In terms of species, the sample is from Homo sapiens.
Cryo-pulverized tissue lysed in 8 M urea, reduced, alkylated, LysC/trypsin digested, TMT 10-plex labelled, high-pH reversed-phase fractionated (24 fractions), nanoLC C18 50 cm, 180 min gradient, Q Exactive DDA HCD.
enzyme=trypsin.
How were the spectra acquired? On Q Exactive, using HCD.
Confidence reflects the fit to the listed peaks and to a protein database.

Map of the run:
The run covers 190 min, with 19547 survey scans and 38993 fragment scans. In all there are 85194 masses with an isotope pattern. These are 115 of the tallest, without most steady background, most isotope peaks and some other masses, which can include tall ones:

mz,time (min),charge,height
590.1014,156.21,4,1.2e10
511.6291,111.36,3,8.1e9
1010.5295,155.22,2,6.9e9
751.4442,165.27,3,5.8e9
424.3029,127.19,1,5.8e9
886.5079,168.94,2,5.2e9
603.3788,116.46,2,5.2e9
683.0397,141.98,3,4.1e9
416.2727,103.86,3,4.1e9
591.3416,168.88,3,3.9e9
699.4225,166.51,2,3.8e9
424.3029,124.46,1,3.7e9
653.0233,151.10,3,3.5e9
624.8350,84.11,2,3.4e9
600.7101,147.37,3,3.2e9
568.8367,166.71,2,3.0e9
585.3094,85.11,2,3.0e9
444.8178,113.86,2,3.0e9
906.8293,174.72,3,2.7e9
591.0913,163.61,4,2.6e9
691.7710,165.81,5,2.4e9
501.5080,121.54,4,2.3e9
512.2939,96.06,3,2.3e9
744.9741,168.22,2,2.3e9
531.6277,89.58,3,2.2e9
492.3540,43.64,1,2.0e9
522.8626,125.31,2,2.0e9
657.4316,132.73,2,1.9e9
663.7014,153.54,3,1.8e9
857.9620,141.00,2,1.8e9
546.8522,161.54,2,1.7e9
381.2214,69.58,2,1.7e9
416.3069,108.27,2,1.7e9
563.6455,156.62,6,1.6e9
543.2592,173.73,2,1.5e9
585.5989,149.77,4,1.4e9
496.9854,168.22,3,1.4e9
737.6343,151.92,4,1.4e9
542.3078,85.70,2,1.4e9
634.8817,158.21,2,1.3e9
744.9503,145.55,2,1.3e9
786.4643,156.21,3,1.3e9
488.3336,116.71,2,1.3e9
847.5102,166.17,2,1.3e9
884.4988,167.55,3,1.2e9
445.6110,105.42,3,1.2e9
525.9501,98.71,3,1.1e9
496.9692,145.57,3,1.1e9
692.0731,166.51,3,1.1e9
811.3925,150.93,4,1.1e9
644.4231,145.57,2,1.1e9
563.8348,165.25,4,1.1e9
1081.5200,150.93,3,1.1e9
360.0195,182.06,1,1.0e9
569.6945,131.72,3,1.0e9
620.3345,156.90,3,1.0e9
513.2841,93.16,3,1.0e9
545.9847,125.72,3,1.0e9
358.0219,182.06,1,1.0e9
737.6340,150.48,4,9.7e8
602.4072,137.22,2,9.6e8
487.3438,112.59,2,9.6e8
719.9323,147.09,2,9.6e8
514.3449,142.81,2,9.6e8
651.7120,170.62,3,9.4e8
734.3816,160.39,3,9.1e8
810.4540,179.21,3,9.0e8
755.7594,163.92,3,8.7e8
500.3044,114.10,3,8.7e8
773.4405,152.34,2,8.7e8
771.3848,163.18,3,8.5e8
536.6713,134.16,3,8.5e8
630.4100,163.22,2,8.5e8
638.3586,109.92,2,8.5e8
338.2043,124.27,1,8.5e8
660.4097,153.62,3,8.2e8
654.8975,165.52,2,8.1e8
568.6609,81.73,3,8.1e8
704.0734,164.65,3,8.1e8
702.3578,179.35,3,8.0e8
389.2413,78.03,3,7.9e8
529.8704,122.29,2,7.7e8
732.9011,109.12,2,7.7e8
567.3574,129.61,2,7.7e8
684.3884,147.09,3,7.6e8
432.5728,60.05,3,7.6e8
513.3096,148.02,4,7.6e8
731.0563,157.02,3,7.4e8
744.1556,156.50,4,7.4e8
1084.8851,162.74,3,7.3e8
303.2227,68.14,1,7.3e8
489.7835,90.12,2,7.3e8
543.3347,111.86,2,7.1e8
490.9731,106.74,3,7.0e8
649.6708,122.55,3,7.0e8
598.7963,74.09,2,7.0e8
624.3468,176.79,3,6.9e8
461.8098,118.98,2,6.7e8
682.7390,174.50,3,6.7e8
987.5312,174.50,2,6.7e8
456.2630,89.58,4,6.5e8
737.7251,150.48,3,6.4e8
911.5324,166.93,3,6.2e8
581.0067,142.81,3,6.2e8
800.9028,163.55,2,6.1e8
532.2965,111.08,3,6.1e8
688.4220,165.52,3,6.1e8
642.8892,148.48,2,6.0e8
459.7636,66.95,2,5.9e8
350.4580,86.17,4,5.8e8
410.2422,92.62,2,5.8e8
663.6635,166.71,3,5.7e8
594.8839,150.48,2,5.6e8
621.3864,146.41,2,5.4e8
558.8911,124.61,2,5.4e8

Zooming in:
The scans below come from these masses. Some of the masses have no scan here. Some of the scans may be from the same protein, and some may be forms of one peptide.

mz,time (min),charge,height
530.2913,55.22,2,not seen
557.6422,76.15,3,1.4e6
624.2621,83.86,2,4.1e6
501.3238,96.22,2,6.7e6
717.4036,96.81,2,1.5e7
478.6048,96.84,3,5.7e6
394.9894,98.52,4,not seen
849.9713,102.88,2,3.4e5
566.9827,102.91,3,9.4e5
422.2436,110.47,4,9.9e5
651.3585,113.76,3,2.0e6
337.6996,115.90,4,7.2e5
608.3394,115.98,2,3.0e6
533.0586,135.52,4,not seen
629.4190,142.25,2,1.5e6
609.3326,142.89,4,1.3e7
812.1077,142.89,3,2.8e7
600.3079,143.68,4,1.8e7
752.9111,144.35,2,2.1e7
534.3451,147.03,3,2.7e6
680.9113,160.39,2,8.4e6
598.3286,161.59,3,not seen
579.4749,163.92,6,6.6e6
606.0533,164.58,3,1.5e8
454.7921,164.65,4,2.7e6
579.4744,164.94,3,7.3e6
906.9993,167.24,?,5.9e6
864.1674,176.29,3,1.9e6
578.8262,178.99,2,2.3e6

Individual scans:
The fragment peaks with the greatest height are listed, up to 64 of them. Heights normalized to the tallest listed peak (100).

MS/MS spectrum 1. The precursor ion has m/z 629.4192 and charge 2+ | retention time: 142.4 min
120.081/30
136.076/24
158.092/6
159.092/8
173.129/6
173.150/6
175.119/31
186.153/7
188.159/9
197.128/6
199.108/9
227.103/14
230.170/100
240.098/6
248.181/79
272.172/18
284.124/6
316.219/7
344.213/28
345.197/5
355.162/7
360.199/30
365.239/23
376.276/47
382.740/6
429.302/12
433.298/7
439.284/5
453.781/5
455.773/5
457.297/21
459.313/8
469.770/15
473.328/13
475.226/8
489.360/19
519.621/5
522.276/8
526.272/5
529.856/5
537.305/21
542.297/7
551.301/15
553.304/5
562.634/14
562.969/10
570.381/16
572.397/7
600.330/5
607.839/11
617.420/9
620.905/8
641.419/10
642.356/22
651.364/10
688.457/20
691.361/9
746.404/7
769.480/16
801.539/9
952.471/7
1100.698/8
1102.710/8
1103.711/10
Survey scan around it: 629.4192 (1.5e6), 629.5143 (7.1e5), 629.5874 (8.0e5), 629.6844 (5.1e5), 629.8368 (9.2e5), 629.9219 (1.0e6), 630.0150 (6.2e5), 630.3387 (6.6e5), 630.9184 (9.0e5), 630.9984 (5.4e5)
Candidates:
  (tmt)-NLLAQIK(tmt) (prob. 99%)
From: Histone acetyltransferase KAT2A (KAT2A, Q92830)
Peak annotations:
- tag ion, 230.170
- a1+, 316.219
- b1+, 344.213
- y1+, 376.276
- a2+, 429.302
- b2-H2O+, 439.284
- b2+, 457.297
- y2+, 489.360
- b3+, 570.381
- y3+, 617.420
- parent-NH3++, 620.905
- b4+, 641.419
- y4+, 688.457
- b5+, 769.480
- y5+, 801.539

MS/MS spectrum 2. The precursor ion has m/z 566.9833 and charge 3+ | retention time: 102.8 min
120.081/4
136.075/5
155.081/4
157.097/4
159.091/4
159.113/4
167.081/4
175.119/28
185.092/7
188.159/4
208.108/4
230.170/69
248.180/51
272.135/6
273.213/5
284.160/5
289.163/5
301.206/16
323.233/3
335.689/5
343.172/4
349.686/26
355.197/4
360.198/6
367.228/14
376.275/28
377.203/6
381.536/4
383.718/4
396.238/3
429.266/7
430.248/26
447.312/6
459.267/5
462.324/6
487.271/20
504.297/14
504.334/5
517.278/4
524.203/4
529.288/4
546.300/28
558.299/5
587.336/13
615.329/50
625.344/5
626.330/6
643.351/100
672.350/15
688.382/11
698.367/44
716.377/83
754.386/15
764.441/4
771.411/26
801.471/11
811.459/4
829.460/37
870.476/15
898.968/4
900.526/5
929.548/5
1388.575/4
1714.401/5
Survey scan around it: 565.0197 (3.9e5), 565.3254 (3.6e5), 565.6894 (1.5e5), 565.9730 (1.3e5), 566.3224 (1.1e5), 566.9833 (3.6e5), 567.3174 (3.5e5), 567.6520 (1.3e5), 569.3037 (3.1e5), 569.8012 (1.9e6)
Candidates:
  (tmt)-AEGQTLVQPSVANR (prob. 99%)
From: Plakophilin-4 (PKP4, Q99569)
Peak annotations:
- int. PS-CO, 157.097
- int. PS-H2O, 167.081
- y1+, 175.119
- int. PS, 185.092
- tag ion, 230.170
- y2-NH3+, 272.135
- a1+, 273.213
- int. PSV, 284.160
- y2+, 289.163
- b1+, 301.206
- y3-NH3+, 343.172
- int. PSVA, 355.197
- y3+, 360.198
- y7-H2O++, 377.203
- b2+, 430.248
- y4+, 459.267
- b3+, 487.271
- y5+, 546.300
- a4+, 587.336
- b4+, 615.329
- y6-H2O+, 625.344
- y6-NH3+, 626.330
- y6+, 643.351
- a5+, 688.382
- b5-H2O+, 698.367
- b5+, 716.377
- y7-NH3+, 754.386
- y7+, 771.411
- a6+, 801.471
- b6+, 829.460
- y8+, 870.476

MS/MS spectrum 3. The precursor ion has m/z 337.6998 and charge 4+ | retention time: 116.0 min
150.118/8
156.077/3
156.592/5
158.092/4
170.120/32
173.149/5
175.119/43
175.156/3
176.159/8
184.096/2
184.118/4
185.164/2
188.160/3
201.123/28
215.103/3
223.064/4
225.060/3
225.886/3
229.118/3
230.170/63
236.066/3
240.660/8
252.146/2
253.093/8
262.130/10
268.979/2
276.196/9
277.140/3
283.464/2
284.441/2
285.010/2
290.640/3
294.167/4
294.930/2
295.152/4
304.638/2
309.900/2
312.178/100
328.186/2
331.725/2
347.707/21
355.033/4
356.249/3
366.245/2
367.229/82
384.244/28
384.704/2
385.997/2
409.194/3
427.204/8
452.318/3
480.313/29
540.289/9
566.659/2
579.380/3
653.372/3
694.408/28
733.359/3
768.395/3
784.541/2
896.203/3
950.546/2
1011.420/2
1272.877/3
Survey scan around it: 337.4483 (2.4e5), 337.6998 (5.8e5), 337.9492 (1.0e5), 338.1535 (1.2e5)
Candidates:
  (tmt)-HLVDLLDHR via the M+1 peak (prob. 99%)
From: Plakophilin-4 (PKP4, Q99569)
Peak annotations:
- y2++, 156.592
- y1-NH3+, 158.092
- y1+, 175.119
- b1++, 184.118
- int. DL-CO, 201.123
- int. VD, 215.103
- int. DL, 229.118
- tag ion, 230.170
- b2++, 240.660
- int. DH, 253.093
- y2-H2O+, 294.167
- y2-NH3+, 295.152
- y2+, 312.178
- int. LVD, 328.186
- b4++, 347.707
- b1+, 367.229
- y6++, 384.704
- y3-H2O+, 409.194
- y3+, 427.204
- a2+, 452.318
- b2+, 480.313
- y4+, 540.289
- b3+, 579.380
- y5+, 653.372
- b4+, 694.408
- y6+, 768.395

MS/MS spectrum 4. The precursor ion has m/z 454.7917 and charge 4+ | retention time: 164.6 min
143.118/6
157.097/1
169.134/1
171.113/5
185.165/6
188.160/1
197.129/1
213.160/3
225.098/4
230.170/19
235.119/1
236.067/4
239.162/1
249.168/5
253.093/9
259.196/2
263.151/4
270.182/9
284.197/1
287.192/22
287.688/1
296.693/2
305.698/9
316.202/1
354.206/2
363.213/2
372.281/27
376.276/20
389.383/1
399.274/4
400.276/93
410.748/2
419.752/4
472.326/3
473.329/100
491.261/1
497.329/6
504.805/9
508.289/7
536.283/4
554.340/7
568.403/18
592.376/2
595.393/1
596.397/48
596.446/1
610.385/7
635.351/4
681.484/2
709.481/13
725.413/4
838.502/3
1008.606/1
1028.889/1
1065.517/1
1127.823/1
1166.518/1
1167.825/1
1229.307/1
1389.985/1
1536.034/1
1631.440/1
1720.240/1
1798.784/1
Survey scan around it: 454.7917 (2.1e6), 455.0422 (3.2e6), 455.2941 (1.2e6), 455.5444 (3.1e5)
Candidates:
  (tmt)-GIPVLVGLLDHPK(tmt) (prob. 99%)
From: Catenin delta-1 (CTNND1, O60716)
Peak annotations:
- int. GL-CO, 143.118
- int. VG, 157.097
- int. PV-CO, 169.134
- int. GL, 171.113
- int. VL-CO, 185.165
- int. PV, 197.129
- int. VL, 213.160
- int. DH-CO, 225.098
- tag ion, 230.170
- int. HP, 235.119
- int. DH, 253.093
- a1+, 259.196
- int. LVG, 270.182
- int. GLL, 284.197
- b1+, 287.192
- y3++, 305.698
- y4-H2O++, 354.206
- y4++, 363.213
- a2+, 372.281
- y1+, 376.276
- b2+, 400.276
- y5-H2O++, 410.748
- y5++, 419.752
- y2+, 473.329
- b3+, 497.329
- y7++, 504.805
- y8++, 554.340
- a4+, 568.403
- y3-H2O+, 592.376
- b4+, 596.397
- y3+, 610.385
- a5+, 681.484
- b5+, 709.481
- y4+, 725.413
- y5+, 838.502
- y7+, 1008.606

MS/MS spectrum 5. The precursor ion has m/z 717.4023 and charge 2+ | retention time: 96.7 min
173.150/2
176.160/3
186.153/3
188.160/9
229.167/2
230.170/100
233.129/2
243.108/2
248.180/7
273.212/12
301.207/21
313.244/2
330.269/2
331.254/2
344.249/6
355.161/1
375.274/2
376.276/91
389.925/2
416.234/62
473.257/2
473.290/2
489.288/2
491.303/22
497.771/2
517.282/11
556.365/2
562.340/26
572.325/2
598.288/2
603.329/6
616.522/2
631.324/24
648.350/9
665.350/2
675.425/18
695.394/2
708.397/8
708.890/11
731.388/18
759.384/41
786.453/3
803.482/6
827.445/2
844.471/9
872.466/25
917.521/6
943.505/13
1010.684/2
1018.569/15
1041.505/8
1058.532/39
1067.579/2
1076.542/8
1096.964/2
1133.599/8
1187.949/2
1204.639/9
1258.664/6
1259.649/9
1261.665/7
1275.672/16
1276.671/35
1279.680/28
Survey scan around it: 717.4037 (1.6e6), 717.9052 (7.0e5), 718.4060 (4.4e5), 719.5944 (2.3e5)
Candidates:
  (tmt)-ADTNQLADK(tmt) (prob. 99%)
From: Trans-Golgi network integral membrane protein 2 (TGOLN2, O43493)
Peak annotations:
- tag ion, 230.170
- int. NQ, 243.108
- a1+, 273.212
- b1+, 301.207
- y1+, 376.276
- b2+, 416.234
- y2-H2O+, 473.290
- a3+, 489.288
- y2+, 491.303
- b3+, 517.282
- y3+, 562.340
- a4+, 603.329
- b4+, 631.324
- y4+, 675.425
- parent-H2O++, 708.397
- parent-NH3++, 708.890
- a5+, 731.388
- b5+, 759.384
- y5-NH3+, 786.453
- y5+, 803.482
- a6+, 844.471
- b6+, 872.466
- y6+, 917.521
- b7+, 943.505
- y7+, 1018.569
- b8-NH3+, 1041.505
- b8+, 1058.532
- y8+, 1133.599

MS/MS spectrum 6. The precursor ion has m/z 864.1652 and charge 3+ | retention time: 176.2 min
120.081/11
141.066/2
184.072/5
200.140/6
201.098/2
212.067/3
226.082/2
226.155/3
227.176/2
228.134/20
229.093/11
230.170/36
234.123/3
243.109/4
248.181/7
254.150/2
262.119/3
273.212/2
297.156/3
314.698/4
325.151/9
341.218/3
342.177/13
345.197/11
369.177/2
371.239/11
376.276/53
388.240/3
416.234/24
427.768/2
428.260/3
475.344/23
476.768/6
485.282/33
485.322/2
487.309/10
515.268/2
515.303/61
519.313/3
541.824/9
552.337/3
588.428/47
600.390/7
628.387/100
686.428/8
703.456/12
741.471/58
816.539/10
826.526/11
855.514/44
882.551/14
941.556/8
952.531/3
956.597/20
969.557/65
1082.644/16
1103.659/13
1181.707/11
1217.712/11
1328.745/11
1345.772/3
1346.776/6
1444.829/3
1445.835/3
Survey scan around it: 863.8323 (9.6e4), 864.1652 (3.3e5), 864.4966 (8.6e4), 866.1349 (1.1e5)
Candidates:
  (tmt)-DAVLLNNIVQNFGM(ox)LDLVK(tmt) (prob. 90%)
From: Glucocorticoid modulatory element-binding protein 2 (GMEB2, Q9UKD1)
Peak annotations:
- immonium F, 120.081
- int. LN-CO, 200.140
- int. NN-CO, 201.098
- int. LL, 227.176
- int. LN, 228.134
- int. NN, 229.093
- tag ion, 230.170
- int. NF-CO, 234.123
- int. QN, 243.109
- int. NF, 262.119
- int. LLN, 341.218
- int. LNN, 342.177
- b1+, 345.197
- y1+, 376.276
- a2+, 388.240
- b2+, 416.234
- y2+, 475.344
- a3+, 487.309
- b3+, 515.303
- y3+, 588.428
- a4+, 600.390
- b4+, 628.387
- y4-NH3+, 686.428
- y4+, 703.456
- b5+, 741.471
- y5+, 816.539
- b6+, 855.514
- a7+, 941.556
- b7-NH3+, 952.531
- y7-CH4SO+, 956.597
- b7+, 969.557
- b8+, 1082.644
- y8-CH4SO+, 1103.659
- b9+, 1181.707
- y9-CH4SO+, 1217.712
- y10-CH4SO+, 1345.772
- y11-CH4SO+, 1444.829
- y11-CH4SO+ isotope, 1445.835

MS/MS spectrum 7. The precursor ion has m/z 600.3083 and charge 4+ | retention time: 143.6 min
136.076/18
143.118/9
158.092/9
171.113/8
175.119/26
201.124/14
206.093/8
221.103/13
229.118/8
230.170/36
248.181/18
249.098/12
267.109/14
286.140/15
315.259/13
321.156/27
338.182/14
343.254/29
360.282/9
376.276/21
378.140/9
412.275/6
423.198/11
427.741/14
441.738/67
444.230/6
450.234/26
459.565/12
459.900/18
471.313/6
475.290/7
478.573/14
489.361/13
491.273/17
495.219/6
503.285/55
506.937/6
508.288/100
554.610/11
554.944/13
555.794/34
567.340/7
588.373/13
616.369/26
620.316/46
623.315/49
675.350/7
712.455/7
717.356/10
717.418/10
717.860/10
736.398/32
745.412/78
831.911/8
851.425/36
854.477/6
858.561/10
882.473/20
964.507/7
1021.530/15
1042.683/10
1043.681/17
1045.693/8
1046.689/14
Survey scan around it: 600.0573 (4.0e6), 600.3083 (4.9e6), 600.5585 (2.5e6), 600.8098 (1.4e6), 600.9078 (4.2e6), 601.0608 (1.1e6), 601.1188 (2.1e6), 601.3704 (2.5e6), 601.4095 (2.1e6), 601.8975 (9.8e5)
Candidates: unknown

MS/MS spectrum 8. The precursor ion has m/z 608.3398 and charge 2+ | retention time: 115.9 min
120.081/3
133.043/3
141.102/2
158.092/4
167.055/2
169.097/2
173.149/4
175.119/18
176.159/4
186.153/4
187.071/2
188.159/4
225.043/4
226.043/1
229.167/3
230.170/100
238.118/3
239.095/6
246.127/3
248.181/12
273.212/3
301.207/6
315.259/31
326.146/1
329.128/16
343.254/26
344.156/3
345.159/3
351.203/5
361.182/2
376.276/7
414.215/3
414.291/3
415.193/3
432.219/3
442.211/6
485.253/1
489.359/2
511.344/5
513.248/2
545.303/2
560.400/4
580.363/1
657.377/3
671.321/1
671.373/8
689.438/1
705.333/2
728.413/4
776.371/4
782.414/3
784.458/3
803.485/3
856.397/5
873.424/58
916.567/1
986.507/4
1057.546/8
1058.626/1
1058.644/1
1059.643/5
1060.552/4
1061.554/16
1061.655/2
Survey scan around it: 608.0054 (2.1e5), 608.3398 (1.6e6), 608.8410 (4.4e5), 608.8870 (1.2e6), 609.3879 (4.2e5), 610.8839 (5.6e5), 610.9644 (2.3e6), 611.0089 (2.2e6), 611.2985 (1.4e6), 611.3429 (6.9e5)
Candidates:
  (tmt)-IPAC(cam)IAGER (prob. 99%)
From: Neutrophil defensin 3 (DEFA3, P59666) (or a close relative)
Peak annotations:
- immonium C(cam), 133.043
- y1-NH3+, 158.092
- y1+, 175.119
- tag ion, 230.170
- a1+, 315.259
- int. PAC(cam), 329.128
- b1+, 343.254
- y3-NH3+, 344.156
- int. AC(cam)I, 345.159
- y3+, 361.182
- y4-NH3+, 415.193
- y4+, 432.219
- int. PAC(cam)I, 442.211
- b3+, 511.344
- int. PAC(cam)IA, 513.248
- y5+, 545.303
- b4+, 671.373
- y6+, 705.333
- y7+, 776.371
- b5+, 784.458
- y8-NH3+, 856.397
- y8+, 873.424
Likely co-fragmented peptide: (tmt)-ALNEALK(tmt)/2 at m/z 608.89, with y1+ 376.276, b2+ 414.291, y2+ 489.359, y3+ 560.400, b4+ 657.377, y4+ 689.438, b5+ 728.413, y5+ 803.485, y6+ 916.567

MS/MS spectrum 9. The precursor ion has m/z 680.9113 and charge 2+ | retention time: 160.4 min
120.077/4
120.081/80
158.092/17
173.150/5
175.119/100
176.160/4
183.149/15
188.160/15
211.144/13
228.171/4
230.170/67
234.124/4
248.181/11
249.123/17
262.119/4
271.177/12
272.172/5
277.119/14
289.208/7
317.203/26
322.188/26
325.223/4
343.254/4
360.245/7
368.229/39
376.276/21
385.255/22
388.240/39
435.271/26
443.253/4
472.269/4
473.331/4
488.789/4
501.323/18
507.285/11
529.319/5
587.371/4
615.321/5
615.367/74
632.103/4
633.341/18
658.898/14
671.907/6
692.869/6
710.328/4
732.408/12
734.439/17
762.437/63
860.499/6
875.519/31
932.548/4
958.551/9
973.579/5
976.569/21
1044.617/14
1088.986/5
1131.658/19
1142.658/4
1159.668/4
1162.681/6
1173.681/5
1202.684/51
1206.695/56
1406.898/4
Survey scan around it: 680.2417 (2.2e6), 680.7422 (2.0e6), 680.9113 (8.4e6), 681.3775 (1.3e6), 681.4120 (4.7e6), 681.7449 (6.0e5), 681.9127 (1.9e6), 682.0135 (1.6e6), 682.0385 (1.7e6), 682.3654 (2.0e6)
Candidates:
  (tmt)-SALNFLTPLR (prob. 99%)
From: Endophilin-B1 (SH3GLB1, Q9Y371)
Peak annotations:
- immonium F, 120.081
- y1-NH3+, 158.092
- y1+, 175.119
- int. PL-CO, 183.149
- int. PL, 211.144
- tag ion, 230.170
- int. NF-CO, 234.124
- int. NF, 262.119
- y2-NH3+, 271.177
- a1+, 289.208
- b1+, 317.203
- a2+, 360.245
- y3-NH3+, 368.229
- y3+, 385.255
- b2+, 388.240
- a3+, 473.331
- b3+, 501.323
- a4+, 587.371
- b4+, 615.367
- parent-H2O++, 671.907
- a5+, 734.439
- b5+, 762.437
- y7+, 860.499
- b6+, 875.519
- b7-H2O+, 958.551
- y8+, 973.579
- b7+, 976.569
- y9+, 1044.617

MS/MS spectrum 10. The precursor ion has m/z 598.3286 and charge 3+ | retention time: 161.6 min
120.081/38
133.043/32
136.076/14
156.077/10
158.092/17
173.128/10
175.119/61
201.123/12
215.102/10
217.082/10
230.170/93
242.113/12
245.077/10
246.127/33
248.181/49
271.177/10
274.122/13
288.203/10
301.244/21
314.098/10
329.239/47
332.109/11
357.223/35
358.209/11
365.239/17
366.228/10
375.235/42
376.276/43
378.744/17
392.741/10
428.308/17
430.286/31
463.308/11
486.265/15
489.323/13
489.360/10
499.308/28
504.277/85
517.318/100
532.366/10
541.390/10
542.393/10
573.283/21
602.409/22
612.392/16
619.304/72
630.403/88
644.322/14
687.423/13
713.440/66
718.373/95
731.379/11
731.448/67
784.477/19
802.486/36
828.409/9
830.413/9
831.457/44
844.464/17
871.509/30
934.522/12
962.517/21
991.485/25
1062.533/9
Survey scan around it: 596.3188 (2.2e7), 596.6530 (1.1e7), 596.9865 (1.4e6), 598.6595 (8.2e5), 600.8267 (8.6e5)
Candidates:
  (tmt)-VTSLTAC(cam)LVDQ(deam)SLR (prob. 99%)
From: Thy-1 membrane glycoprotein (THY1, P04216)
Peak annotations:
- immonium C(cam), 133.043
- y1-NH3+, 158.092
- int. SL-CO, 173.128
- y1+, 175.119
- int. SL, 201.123
- int. VD, 215.102
- int. Q(deam)S, 217.082
- tag ion, 230.170
- int. DQ(deam), 245.077
- int. C(cam)L-CO, 246.127
- y2-NH3+, 271.177
- int. C(cam)L, 274.122
- y2+, 288.203
- a1+, 301.244
- int. DQ(deam)S-H2O, 314.098
- b1+, 329.239
- int. DQ(deam)S, 332.109
- y3-H2O+, 357.223
- y3-NH3+, 358.209
- y3+, 375.235
- b2+, 430.286
- y4-H2O+, 486.265
- a3+, 489.323
- b3-H2O+, 499.308
- y4+, 504.277
- b3+, 517.318
- y10-H2O++, 573.283
- a4+, 602.409
- b4-H2O+, 612.392
- y5+, 619.304
- b4+, 630.403
- b5-H2O+, 713.440
- y6+, 718.373
- b5+, 731.448
- b6-H2O+, 784.477
- b6+, 802.486
- y7+, 831.457
- a7+, 934.522
- b7+, 962.517
- y8+, 991.485
- y9+, 1062.533

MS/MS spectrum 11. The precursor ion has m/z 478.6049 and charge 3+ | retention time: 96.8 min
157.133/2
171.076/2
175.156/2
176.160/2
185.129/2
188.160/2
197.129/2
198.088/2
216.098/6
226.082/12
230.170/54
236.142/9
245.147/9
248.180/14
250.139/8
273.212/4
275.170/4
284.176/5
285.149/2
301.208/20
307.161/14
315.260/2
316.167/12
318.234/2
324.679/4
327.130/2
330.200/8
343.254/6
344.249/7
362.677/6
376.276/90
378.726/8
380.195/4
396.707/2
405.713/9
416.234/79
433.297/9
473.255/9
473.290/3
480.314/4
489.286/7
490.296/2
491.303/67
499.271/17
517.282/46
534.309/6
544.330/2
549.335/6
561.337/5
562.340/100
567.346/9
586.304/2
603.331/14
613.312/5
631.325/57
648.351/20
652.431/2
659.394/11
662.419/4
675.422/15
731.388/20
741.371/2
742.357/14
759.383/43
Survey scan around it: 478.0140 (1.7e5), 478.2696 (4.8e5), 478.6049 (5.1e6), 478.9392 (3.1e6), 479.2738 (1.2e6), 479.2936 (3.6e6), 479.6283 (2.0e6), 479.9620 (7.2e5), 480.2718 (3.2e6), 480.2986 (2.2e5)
Same neutral mass as scan 5, at another charge and at about the same time. Shared peaks include scan 5's b2+, b3+, b4+, b5+, y1+, y2+, y3+ and y4+.
Candidates:
  (tmt)-ADTNQLADK(tmt) (prob. 99%)
From: Trans-Golgi network integral membrane protein 2 (TGOLN2, O43493)
Peak annotations:
- int. LA-CO, 157.133
- int. LA, 185.129
- int. TN-H2O, 198.088
- int. TN, 216.098
- tag ion, 230.170
- a1+, 273.212
- b1+, 301.208
- y1+, 376.276
- b2+, 416.234
- y2-H2O+, 473.290
- a3+, 489.286
- y2+, 491.303
- b3-H2O+, 499.271
- b3+, 517.282
- y3-H2O+, 544.330
- y3+, 562.340
- a4+, 603.331
- b4-H2O+, 613.312
- b4+, 631.325
- y4+, 675.422
- a5+, 731.388
- b5-H2O+, 741.371
- b5-NH3+, 742.357
- b5+, 759.383

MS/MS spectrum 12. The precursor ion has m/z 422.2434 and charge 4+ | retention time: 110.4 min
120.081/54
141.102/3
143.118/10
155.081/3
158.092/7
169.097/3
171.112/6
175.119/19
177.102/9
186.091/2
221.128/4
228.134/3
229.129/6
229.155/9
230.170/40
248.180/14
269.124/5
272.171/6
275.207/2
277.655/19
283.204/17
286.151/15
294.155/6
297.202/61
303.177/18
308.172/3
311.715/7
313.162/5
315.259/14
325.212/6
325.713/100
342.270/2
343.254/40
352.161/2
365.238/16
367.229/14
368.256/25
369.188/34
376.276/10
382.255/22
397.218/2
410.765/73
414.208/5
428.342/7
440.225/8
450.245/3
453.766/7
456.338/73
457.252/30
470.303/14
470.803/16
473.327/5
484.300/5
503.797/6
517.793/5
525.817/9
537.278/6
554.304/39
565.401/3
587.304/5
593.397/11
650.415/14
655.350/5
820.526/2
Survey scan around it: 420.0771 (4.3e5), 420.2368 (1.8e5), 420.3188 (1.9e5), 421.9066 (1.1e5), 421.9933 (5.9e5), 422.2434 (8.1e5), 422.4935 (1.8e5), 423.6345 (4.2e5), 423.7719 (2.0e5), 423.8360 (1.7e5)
Candidates:
  (tmt)-ILHGLGFTPAM(ox)QR (prob. 80%)
  (tmt)-ILHGLGFTP(ox)AMQR (prob. 10%)
From: ATP-binding cassette sub-family F member 2 (ABCF2, Q9UG63)
Peak annotations, assuming the first:
- immonium F, 120.081
- int. PA-CO, 141.102
- int. GL-CO, 143.118
- y1-NH3+, 158.092
- int. PA, 169.097
- int. GL, 171.112
- y1+, 175.119
- int. GLG, 228.134
- tag ion, 230.170
- y2-NH3+, 286.151
- b3++, 297.202
- y2+, 303.177
- int. LHG, 308.172
- a1+, 315.259
- b4++, 325.713
- b1+, 343.254
- b5++, 382.255
- b6++, 410.765
- a2+, 428.342
- b2+, 456.338
- y4-CH4SO+, 457.252
- b7++, 484.300
- b8-H2O++, 525.817
- y5-CH4SO+, 554.304
- a3+, 565.401
- b3+, 593.397
- b4+, 650.415
- y6-CH4SO+, 655.350
- b6+, 820.526

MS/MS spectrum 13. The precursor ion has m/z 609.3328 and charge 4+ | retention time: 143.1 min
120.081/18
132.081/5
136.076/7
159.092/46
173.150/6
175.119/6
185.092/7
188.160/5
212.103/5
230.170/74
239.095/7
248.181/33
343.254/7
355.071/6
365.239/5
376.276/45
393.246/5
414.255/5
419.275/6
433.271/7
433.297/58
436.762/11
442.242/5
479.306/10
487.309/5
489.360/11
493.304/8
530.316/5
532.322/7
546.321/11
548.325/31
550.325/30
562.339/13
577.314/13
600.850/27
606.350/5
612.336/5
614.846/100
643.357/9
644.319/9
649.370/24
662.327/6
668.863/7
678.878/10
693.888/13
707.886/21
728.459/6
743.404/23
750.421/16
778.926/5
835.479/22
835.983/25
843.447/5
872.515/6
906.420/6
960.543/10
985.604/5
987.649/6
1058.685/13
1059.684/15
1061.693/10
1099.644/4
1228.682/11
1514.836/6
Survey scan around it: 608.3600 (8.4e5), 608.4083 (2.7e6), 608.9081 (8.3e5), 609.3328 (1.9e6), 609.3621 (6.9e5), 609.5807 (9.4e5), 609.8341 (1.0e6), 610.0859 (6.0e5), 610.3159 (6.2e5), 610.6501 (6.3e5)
Candidates:
  (tmt)-RSALQSINEWAAQTTDGK(tmt) (prob. 99%)
From: Serpin H1 (SERPINH1, P50454)
Peak annotations:
- immonium W, 159.092
- tag ion, 230.170
- y1+, 376.276
- b5++, 393.246
- y2+, 433.297
- b6++, 436.762
- b7++, 493.304
- y3-H2O+, 530.316
- y3+, 548.325
- b8++, 550.325
- b9++, 614.846
- y4+, 649.370
- b10++, 707.886
- b11++, 743.404
- y5+, 750.421
- b12++, 778.926
- b6+, 872.515
- b7+, 985.604
- b8+, 1099.644
- b9+, 1228.682

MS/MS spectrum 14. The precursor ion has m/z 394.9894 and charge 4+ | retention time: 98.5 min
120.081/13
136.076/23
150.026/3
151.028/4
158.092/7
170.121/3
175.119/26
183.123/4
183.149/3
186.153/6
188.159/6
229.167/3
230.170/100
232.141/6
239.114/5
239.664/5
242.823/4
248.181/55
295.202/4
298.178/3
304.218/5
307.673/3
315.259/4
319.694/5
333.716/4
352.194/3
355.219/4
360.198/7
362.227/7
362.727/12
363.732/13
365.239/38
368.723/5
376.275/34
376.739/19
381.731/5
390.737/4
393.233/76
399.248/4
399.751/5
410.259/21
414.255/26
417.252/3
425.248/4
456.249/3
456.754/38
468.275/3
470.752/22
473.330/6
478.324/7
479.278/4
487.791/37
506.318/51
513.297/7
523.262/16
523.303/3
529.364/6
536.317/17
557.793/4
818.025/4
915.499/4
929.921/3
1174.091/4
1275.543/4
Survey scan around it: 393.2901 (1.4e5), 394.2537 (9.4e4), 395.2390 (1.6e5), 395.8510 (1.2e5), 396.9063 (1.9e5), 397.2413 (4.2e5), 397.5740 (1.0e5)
Candidates:
  (tmt)-YIPFTHGK(tmt)R (prob. 98%)
From: Protein RER1 (RER1, O15258)
Peak annotations:
- immonium F, 120.081
- immonium Y, 136.076
- y1-NH3+, 158.092
- y1+, 175.119
- tag ion, 230.170
- int. TH, 239.114
- y4+++, 242.823
- y3++, 295.202
- y4-NH3++, 355.219
- y4++, 363.732
- a1+, 365.239
- parent-NH3++++, 390.737
- b1+, 393.233
- y5++, 414.255
- b8+++, 468.275
- a2+, 478.324
- y6-NH3++, 479.278
- y6++, 487.791
- b2+, 506.318
- y7++, 536.317

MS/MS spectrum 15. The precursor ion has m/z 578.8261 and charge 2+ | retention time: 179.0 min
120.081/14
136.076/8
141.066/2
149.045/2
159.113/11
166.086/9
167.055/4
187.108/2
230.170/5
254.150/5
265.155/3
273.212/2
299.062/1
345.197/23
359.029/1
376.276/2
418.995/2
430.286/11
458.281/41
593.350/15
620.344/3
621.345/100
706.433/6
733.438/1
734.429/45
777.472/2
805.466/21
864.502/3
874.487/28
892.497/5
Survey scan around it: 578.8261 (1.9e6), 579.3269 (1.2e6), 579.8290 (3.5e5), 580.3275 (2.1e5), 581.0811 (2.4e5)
Candidates:
  (tmt)-DLYLASVF (prob. 99%)
From: Serpin H1 (SERPINH1, P50454)
Peak annotations:
- immonium F, 120.081
- immonium Y, 136.076
- int. SV-CO, 159.113
- y1+, 166.086
- int. SV, 187.108
- tag ion, 230.170
- y2+, 265.155
- b1+, 345.197
- a2+, 430.286
- b2+, 458.281
- a3+, 593.350
- b3+, 621.345
- a4+, 706.433
- b4+, 734.429
- a5+, 777.472
- b5+, 805.466
- a6+, 864.502
- b6-H2O+, 874.487
- b6+, 892.497

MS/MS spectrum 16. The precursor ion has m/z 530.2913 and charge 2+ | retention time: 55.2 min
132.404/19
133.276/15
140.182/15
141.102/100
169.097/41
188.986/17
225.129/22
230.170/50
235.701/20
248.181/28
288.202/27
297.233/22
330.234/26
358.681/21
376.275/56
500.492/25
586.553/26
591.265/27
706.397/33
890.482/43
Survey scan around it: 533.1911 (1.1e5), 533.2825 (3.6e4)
Candidates: unassigned

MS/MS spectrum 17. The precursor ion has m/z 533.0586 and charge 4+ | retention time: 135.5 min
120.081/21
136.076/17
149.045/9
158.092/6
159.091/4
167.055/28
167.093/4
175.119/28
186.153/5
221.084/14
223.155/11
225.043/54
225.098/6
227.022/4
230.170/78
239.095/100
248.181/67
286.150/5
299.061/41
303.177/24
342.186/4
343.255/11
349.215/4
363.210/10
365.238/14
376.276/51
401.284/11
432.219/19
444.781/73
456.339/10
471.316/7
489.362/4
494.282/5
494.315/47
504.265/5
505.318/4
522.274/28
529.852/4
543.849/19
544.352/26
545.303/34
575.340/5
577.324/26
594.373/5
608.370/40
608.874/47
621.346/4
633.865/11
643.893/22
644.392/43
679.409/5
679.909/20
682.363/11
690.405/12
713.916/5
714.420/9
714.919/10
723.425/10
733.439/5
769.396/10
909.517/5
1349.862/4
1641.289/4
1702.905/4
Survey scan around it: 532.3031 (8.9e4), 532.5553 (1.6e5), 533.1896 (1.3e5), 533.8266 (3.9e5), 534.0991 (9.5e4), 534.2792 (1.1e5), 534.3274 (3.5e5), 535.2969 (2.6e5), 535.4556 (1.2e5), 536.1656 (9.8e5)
Candidates:
  (tmt)-SVK(tmt)DVVEAASHIEQR via the M+3 peak (prob. 99%)
From: Integrin alpha-11 (ITGA11, Q9UKX5)
Peak annotations:
- y1-NH3+, 158.092
- y1+, 175.119
- tag ion, 230.170
- y2-NH3+, 286.150
- y2+, 303.177
- y3+, 432.219
- b4++, 444.781
- b5++, 494.315
- b6++, 543.849
- b6++ isotope, 544.352
- y4+, 545.303
- b7++, 608.370
- b7++ isotope, 608.874
- b8++, 643.893
- b8++ isotope, 644.392
- b9++, 679.409
- b9++ isotope, 679.909
- y5+, 682.363
- b10-H2O++, 713.916
- b10-H2O++ isotope, 714.420
- b10-H2O++ 2nd isotope, 714.919
- y6+, 769.396

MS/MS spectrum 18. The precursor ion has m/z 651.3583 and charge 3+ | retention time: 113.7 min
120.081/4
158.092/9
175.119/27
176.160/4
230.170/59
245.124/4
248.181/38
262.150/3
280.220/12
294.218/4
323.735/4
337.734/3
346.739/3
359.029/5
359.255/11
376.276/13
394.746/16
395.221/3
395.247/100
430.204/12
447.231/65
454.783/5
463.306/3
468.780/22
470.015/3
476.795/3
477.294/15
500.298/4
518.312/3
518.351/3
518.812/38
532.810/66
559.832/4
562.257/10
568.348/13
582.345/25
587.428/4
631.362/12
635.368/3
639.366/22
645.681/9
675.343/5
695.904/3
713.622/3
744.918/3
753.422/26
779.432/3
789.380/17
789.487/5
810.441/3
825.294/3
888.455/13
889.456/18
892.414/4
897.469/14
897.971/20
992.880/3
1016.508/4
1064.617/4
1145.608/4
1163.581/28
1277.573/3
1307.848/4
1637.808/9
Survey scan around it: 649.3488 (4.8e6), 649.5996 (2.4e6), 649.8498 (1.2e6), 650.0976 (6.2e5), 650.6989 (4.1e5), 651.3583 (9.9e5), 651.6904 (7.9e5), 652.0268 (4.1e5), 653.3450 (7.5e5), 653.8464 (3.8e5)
Candidates:
  (tmt)-K(tmt)SDFQVNLN(deam)NASR (prob. 99%)
From: Catenin delta-1 (CTNND1, O60716)
Peak annotations:
- immonium F, 120.081
- y1-NH3+, 158.092
- y1+, 175.119
- tag ion, 230.170
- y2-NH3+, 245.124
- y2+, 262.150
- b1++, 294.218
- b2++, 337.734
- b3++, 395.247
- y4-NH3+, 430.204
- y4+, 447.231
- b4++, 468.780
- b5++, 532.810
- y5+, 562.257
- b6++, 582.345
- b1+, 587.428
- b7++, 639.366
- parent-NH3+++, 645.681
- y6+, 675.343
- b8++, 695.904
- b9++, 753.422
- y7+, 789.380
- b3+, 789.487
- b10++, 810.441
- y8+, 888.455
- y9+, 1016.508
- b5+, 1064.617
- y10+, 1163.581

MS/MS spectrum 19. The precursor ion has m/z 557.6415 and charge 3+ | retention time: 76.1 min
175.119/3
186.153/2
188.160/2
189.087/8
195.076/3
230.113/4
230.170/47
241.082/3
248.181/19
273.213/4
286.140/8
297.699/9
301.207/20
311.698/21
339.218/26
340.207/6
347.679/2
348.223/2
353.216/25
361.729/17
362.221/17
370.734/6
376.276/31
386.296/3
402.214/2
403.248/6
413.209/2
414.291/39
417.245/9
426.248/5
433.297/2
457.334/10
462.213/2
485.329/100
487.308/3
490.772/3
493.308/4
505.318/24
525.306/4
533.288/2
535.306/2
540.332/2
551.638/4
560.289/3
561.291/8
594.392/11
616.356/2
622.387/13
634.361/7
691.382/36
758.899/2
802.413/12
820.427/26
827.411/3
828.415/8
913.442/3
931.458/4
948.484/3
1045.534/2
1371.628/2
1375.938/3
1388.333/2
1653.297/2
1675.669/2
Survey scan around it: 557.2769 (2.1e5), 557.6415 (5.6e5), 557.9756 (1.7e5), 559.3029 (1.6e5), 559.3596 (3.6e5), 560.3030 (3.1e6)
Candidates:
  (tmt)-ALAHTQEGEEK(tmt) (prob. 99%)
From: Protein SCAF11 (SCAF11, Q99590)
Peak annotations:
- int. TQ, 230.113
- tag ion, 230.170
- a1+, 273.213
- b1+, 301.207
- b4++, 311.698
- b5-H2O++, 353.216
- b5++, 362.221
- y1+, 376.276
- a2+, 386.296
- b2+, 414.291
- b6-H2O++, 417.245
- b6++, 426.248
- a3+, 457.334
- b3+, 485.329
- y2-H2O+, 487.308
- b7++, 490.772
- y2+, 505.318
- parent-H2O+++, 551.638
- a4+, 594.392
- y3-H2O+, 616.356
- b4+, 622.387
- y3+, 634.361
- y4+, 691.382
- y5-H2O+, 802.413
- y5+, 820.427
- y6-NH3+, 931.458
- y6+, 948.484

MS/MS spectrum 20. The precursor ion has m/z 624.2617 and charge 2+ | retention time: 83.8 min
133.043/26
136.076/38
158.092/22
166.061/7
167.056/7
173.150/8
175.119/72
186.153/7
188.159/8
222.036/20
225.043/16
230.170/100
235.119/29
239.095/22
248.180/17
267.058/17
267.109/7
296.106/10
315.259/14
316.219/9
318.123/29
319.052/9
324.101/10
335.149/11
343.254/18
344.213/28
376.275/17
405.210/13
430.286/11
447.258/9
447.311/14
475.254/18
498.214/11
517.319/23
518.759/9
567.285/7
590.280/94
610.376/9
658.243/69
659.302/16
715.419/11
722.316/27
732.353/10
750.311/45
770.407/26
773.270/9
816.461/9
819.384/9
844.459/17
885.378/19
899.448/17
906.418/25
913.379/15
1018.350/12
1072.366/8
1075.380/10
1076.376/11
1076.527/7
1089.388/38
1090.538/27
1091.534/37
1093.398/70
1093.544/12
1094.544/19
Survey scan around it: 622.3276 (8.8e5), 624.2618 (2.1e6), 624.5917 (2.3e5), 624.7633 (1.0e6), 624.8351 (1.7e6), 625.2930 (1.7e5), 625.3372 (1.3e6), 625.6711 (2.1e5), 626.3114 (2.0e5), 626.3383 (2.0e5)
Candidates:
  (tmt)-NMDC(cam)YC(cam)R (prob. 99%)
From: Neutrophil defensin 3 (DEFA3, P59666)
Peak annotations:
- immonium C(cam), 133.043
- immonium Y, 136.076
- y1-NH3+, 158.092
- y1+, 175.119
- tag ion, 230.170
- a1+, 316.219
- y2-NH3+, 318.123
- y2+, 335.149
- b1+, 344.213
- a2+, 447.258
- b2+, 475.254
- y3+, 498.214
- b3+, 590.280
- y4+, 658.243
- a4+, 722.316
- b4+, 750.311
- y5+, 773.270
- a5+, 885.378
- b5+, 913.379
Likely co-fragmented peptide: (tmt)-ISSPTETER/2 at m/z 624.84, with y3+ 405.210, b2+ 430.286, b3+ 517.319, b5+ 715.419, y6+ 732.353, y7+ 819.384, b6+ 844.459, y8+ 906.418

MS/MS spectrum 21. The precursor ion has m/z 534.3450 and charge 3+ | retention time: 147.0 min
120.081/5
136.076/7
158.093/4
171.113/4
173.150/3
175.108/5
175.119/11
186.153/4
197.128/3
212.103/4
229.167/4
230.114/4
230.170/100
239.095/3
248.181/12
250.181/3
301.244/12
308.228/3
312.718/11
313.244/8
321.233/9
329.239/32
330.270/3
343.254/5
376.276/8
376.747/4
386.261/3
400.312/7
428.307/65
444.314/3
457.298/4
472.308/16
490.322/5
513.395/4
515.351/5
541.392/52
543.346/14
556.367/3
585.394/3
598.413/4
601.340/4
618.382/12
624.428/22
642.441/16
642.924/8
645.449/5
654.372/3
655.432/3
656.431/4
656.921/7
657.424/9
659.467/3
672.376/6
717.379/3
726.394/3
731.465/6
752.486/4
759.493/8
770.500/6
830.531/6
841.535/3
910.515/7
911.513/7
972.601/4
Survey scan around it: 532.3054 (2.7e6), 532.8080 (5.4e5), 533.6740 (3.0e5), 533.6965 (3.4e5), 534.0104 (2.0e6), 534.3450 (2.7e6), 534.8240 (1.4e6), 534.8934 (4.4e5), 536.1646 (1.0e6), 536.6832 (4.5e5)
Candidates:
  (tmt)-VVLTQANK(tmt)LGV via the M+1 peak (prob. 99%)
From: Protein transport protein Sec31A (SEC31A, O94979)
Peak annotations:
- int. LG, 171.113
- y2+, 175.108
- int. TQ-H2O, 212.103
- int. TQ, 230.114
- tag ion, 230.170
- a1+, 301.244
- b1+, 329.239
- a2+, 400.312
- b2+, 428.307
- int. NK(tmt)-CO, 444.314
- int. NK(tmt), 472.308
- a3+, 513.395
- b3+, 541.392
- int. ANK(tmt), 543.346
- int. NK(tmt)L, 585.394
- b4-H2O+, 624.428
- b4+, 642.441
- y4+, 645.449
- int. ANK(tmt)L, 656.431
- b8++, 656.921
- b8++ isotope, 657.424
- b5-H2O+, 752.486
- y5+, 759.493
- b5+, 770.500
- y6+, 830.531
- b6+, 841.535

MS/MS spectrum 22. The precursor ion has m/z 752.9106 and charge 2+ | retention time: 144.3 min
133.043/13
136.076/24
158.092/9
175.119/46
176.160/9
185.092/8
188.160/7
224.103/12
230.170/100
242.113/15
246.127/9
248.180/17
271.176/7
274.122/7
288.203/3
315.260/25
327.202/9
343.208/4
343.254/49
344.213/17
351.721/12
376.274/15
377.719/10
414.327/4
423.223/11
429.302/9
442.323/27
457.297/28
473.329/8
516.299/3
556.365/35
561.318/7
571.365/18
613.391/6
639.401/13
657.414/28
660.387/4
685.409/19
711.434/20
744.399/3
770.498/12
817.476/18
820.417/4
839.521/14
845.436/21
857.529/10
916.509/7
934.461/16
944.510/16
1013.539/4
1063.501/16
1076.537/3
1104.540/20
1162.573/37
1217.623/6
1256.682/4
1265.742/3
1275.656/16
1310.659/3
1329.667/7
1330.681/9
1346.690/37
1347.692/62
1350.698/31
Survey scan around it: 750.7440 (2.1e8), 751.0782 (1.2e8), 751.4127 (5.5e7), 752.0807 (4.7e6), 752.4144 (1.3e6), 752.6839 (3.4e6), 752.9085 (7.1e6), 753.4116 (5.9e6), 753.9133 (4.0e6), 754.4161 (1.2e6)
Candidates:
  (tmt)-LVENC(cam)VC(cam)LLR (prob. 99%)
From: Catenin delta-1 (CTNND1, O60716)
Peak annotations:
- immonium C(cam), 133.043
- y1-NH3+, 158.092
- y1+, 175.119
- tag ion, 230.170
- y2-NH3+, 271.176
- y2+, 288.203
- a1+, 315.260
- b1+, 343.254
- a2+, 414.327
- b2+, 442.323
- y4+, 561.318
- b3+, 571.365
- a4+, 657.414
- y5+, 660.387
- b4+, 685.409
- parent-NH3++, 744.399
- y6+, 820.417
- b5+, 845.436
- a6+, 916.509
- y7+, 934.461
- b6+, 944.510
- y8+, 1063.501
- a7+, 1076.537
- b7+, 1104.540
- y9+, 1162.573
- b8+, 1217.623

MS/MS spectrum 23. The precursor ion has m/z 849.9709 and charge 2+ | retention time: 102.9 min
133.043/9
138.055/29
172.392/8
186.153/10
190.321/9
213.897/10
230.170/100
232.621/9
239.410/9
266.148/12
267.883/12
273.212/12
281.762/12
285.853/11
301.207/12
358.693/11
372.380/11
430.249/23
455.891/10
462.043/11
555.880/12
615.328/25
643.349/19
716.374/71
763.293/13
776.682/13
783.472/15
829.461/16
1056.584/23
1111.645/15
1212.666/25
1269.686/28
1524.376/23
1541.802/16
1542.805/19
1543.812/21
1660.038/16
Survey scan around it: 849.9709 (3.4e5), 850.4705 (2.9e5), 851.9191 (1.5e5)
The same neutral mass as scan 2, in a different charge state and at about the same time. Shared peaks include scan 2's b1+, b2+, b4+, b5+, b6+ and y6+.
Candidates:
  (tmt)-AEGQTLVQPSVANR (prob. 99%)
From: Plakophilin-4 (PKP4, Q99569)
Peak annotations:
- tag ion, 230.170
- a1+, 273.212
- b1+, 301.207
- b2+, 430.249
- b4+, 615.328
- y6+, 643.349
- b5+, 716.374
- b6+, 829.461
- b8+, 1056.584
- y11+, 1212.666
- y12+, 1269.686

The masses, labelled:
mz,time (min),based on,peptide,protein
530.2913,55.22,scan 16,unknown,-
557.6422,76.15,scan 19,(tmt)-ALAHTQEGEEK(tmt),SCAF11
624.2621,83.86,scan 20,(tmt)-NMDC(cam)YC(cam)R,DEFA3
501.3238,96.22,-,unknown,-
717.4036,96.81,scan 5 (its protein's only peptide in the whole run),(tmt)-ADTNQLADK(tmt),TGOLN2 (rests on one peptide)
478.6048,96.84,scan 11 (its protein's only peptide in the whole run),(tmt)-ADTNQLADK(tmt),TGOLN2 (rests on one peptide)
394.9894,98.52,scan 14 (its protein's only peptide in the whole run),(tmt)-YIPFTHGK(tmt)R,RER1 (rests on one peptide)
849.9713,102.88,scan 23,(tmt)-AEGQTLVQPSVANR,PKP4
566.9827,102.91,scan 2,(tmt)-AEGQTLVQPSVANR,PKP4
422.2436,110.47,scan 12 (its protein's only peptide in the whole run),(tmt)-ILHGLGFTPAM(ox)QR (site uncertain),ABCF2 (rests on one peptide)
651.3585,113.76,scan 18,(tmt)-K(tmt)SDFQVNLN(deam)NASR,CTNND1
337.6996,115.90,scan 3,(tmt)-HLVDLLDHR via the M+1 peak,PKP4
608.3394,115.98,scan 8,(tmt)-IPAC(cam)IAGER,DEFA3 (or a close relative)
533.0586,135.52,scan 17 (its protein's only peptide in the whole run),(tmt)-SVK(tmt)DVVEAASHIEQR via the M+3 peak,ITGA11 (rests on one peptide)
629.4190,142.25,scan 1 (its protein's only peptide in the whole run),(tmt)-NLLAQIK(tmt),KAT2A (rests on one peptide)
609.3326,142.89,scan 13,(tmt)-RSALQSINEWAAQTTDGK(tmt),SERPINH1
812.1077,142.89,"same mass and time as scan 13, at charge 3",(tmt)-RSALQSINEWAAQTTDGK(tmt),SERPINH1
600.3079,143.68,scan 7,unknown,-
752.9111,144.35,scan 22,(tmt)-LVENC(cam)VC(cam)LLR,CTNND1
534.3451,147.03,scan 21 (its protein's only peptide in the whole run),(tmt)-VVLTQANK(tmt)LGV via the M+1 peak,SEC31A (rests on one peptide)
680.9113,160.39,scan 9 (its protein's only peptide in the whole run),(tmt)-SALNFLTPLR,SH3GLB1 (rests on one peptide)
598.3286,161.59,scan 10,(tmt)-VTSLTAC(cam)LVDQ(deam)SLR,THY1
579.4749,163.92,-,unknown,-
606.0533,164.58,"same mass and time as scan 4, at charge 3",(tmt)-GIPVLVGLLDHPK(tmt),CTNND1
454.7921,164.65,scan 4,(tmt)-GIPVLVGLLDHPK(tmt),CTNND1
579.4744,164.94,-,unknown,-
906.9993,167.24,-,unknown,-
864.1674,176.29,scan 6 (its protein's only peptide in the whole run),(tmt)-DAVLLNNIVQNFGM(ox)LDLVK(tmt),GMEB2 (rests on one peptide)
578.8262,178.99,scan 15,(tmt)-DLYLASVF,SERPINH1

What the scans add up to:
- Scans 2, 3 and 23: 2 peptides of Plakophilin-4 (PKP4, Q99569). These scans cover residues 194-207 and 574-582 of its 1192 residues.
- Scans 4, 18 and 22: 3 peptides of Catenin delta-1 (CTNND1, O60716). These scans cover residues 409-421, 575-584 and 846-858 of its 968 residues.
- Scans 8 and 20: 2 peptides of Neutrophil defensin 3 (DEFA3, P59666). These scans cover residues 63-78 of its 94 residues. 1 of the peptides could also come from a close relative.
- Scans 13 and 15: 2 peptides of Serpin H1 (SERPINH1, P50454). These scans cover residues 167-184 and 345-352 of its 418 residues.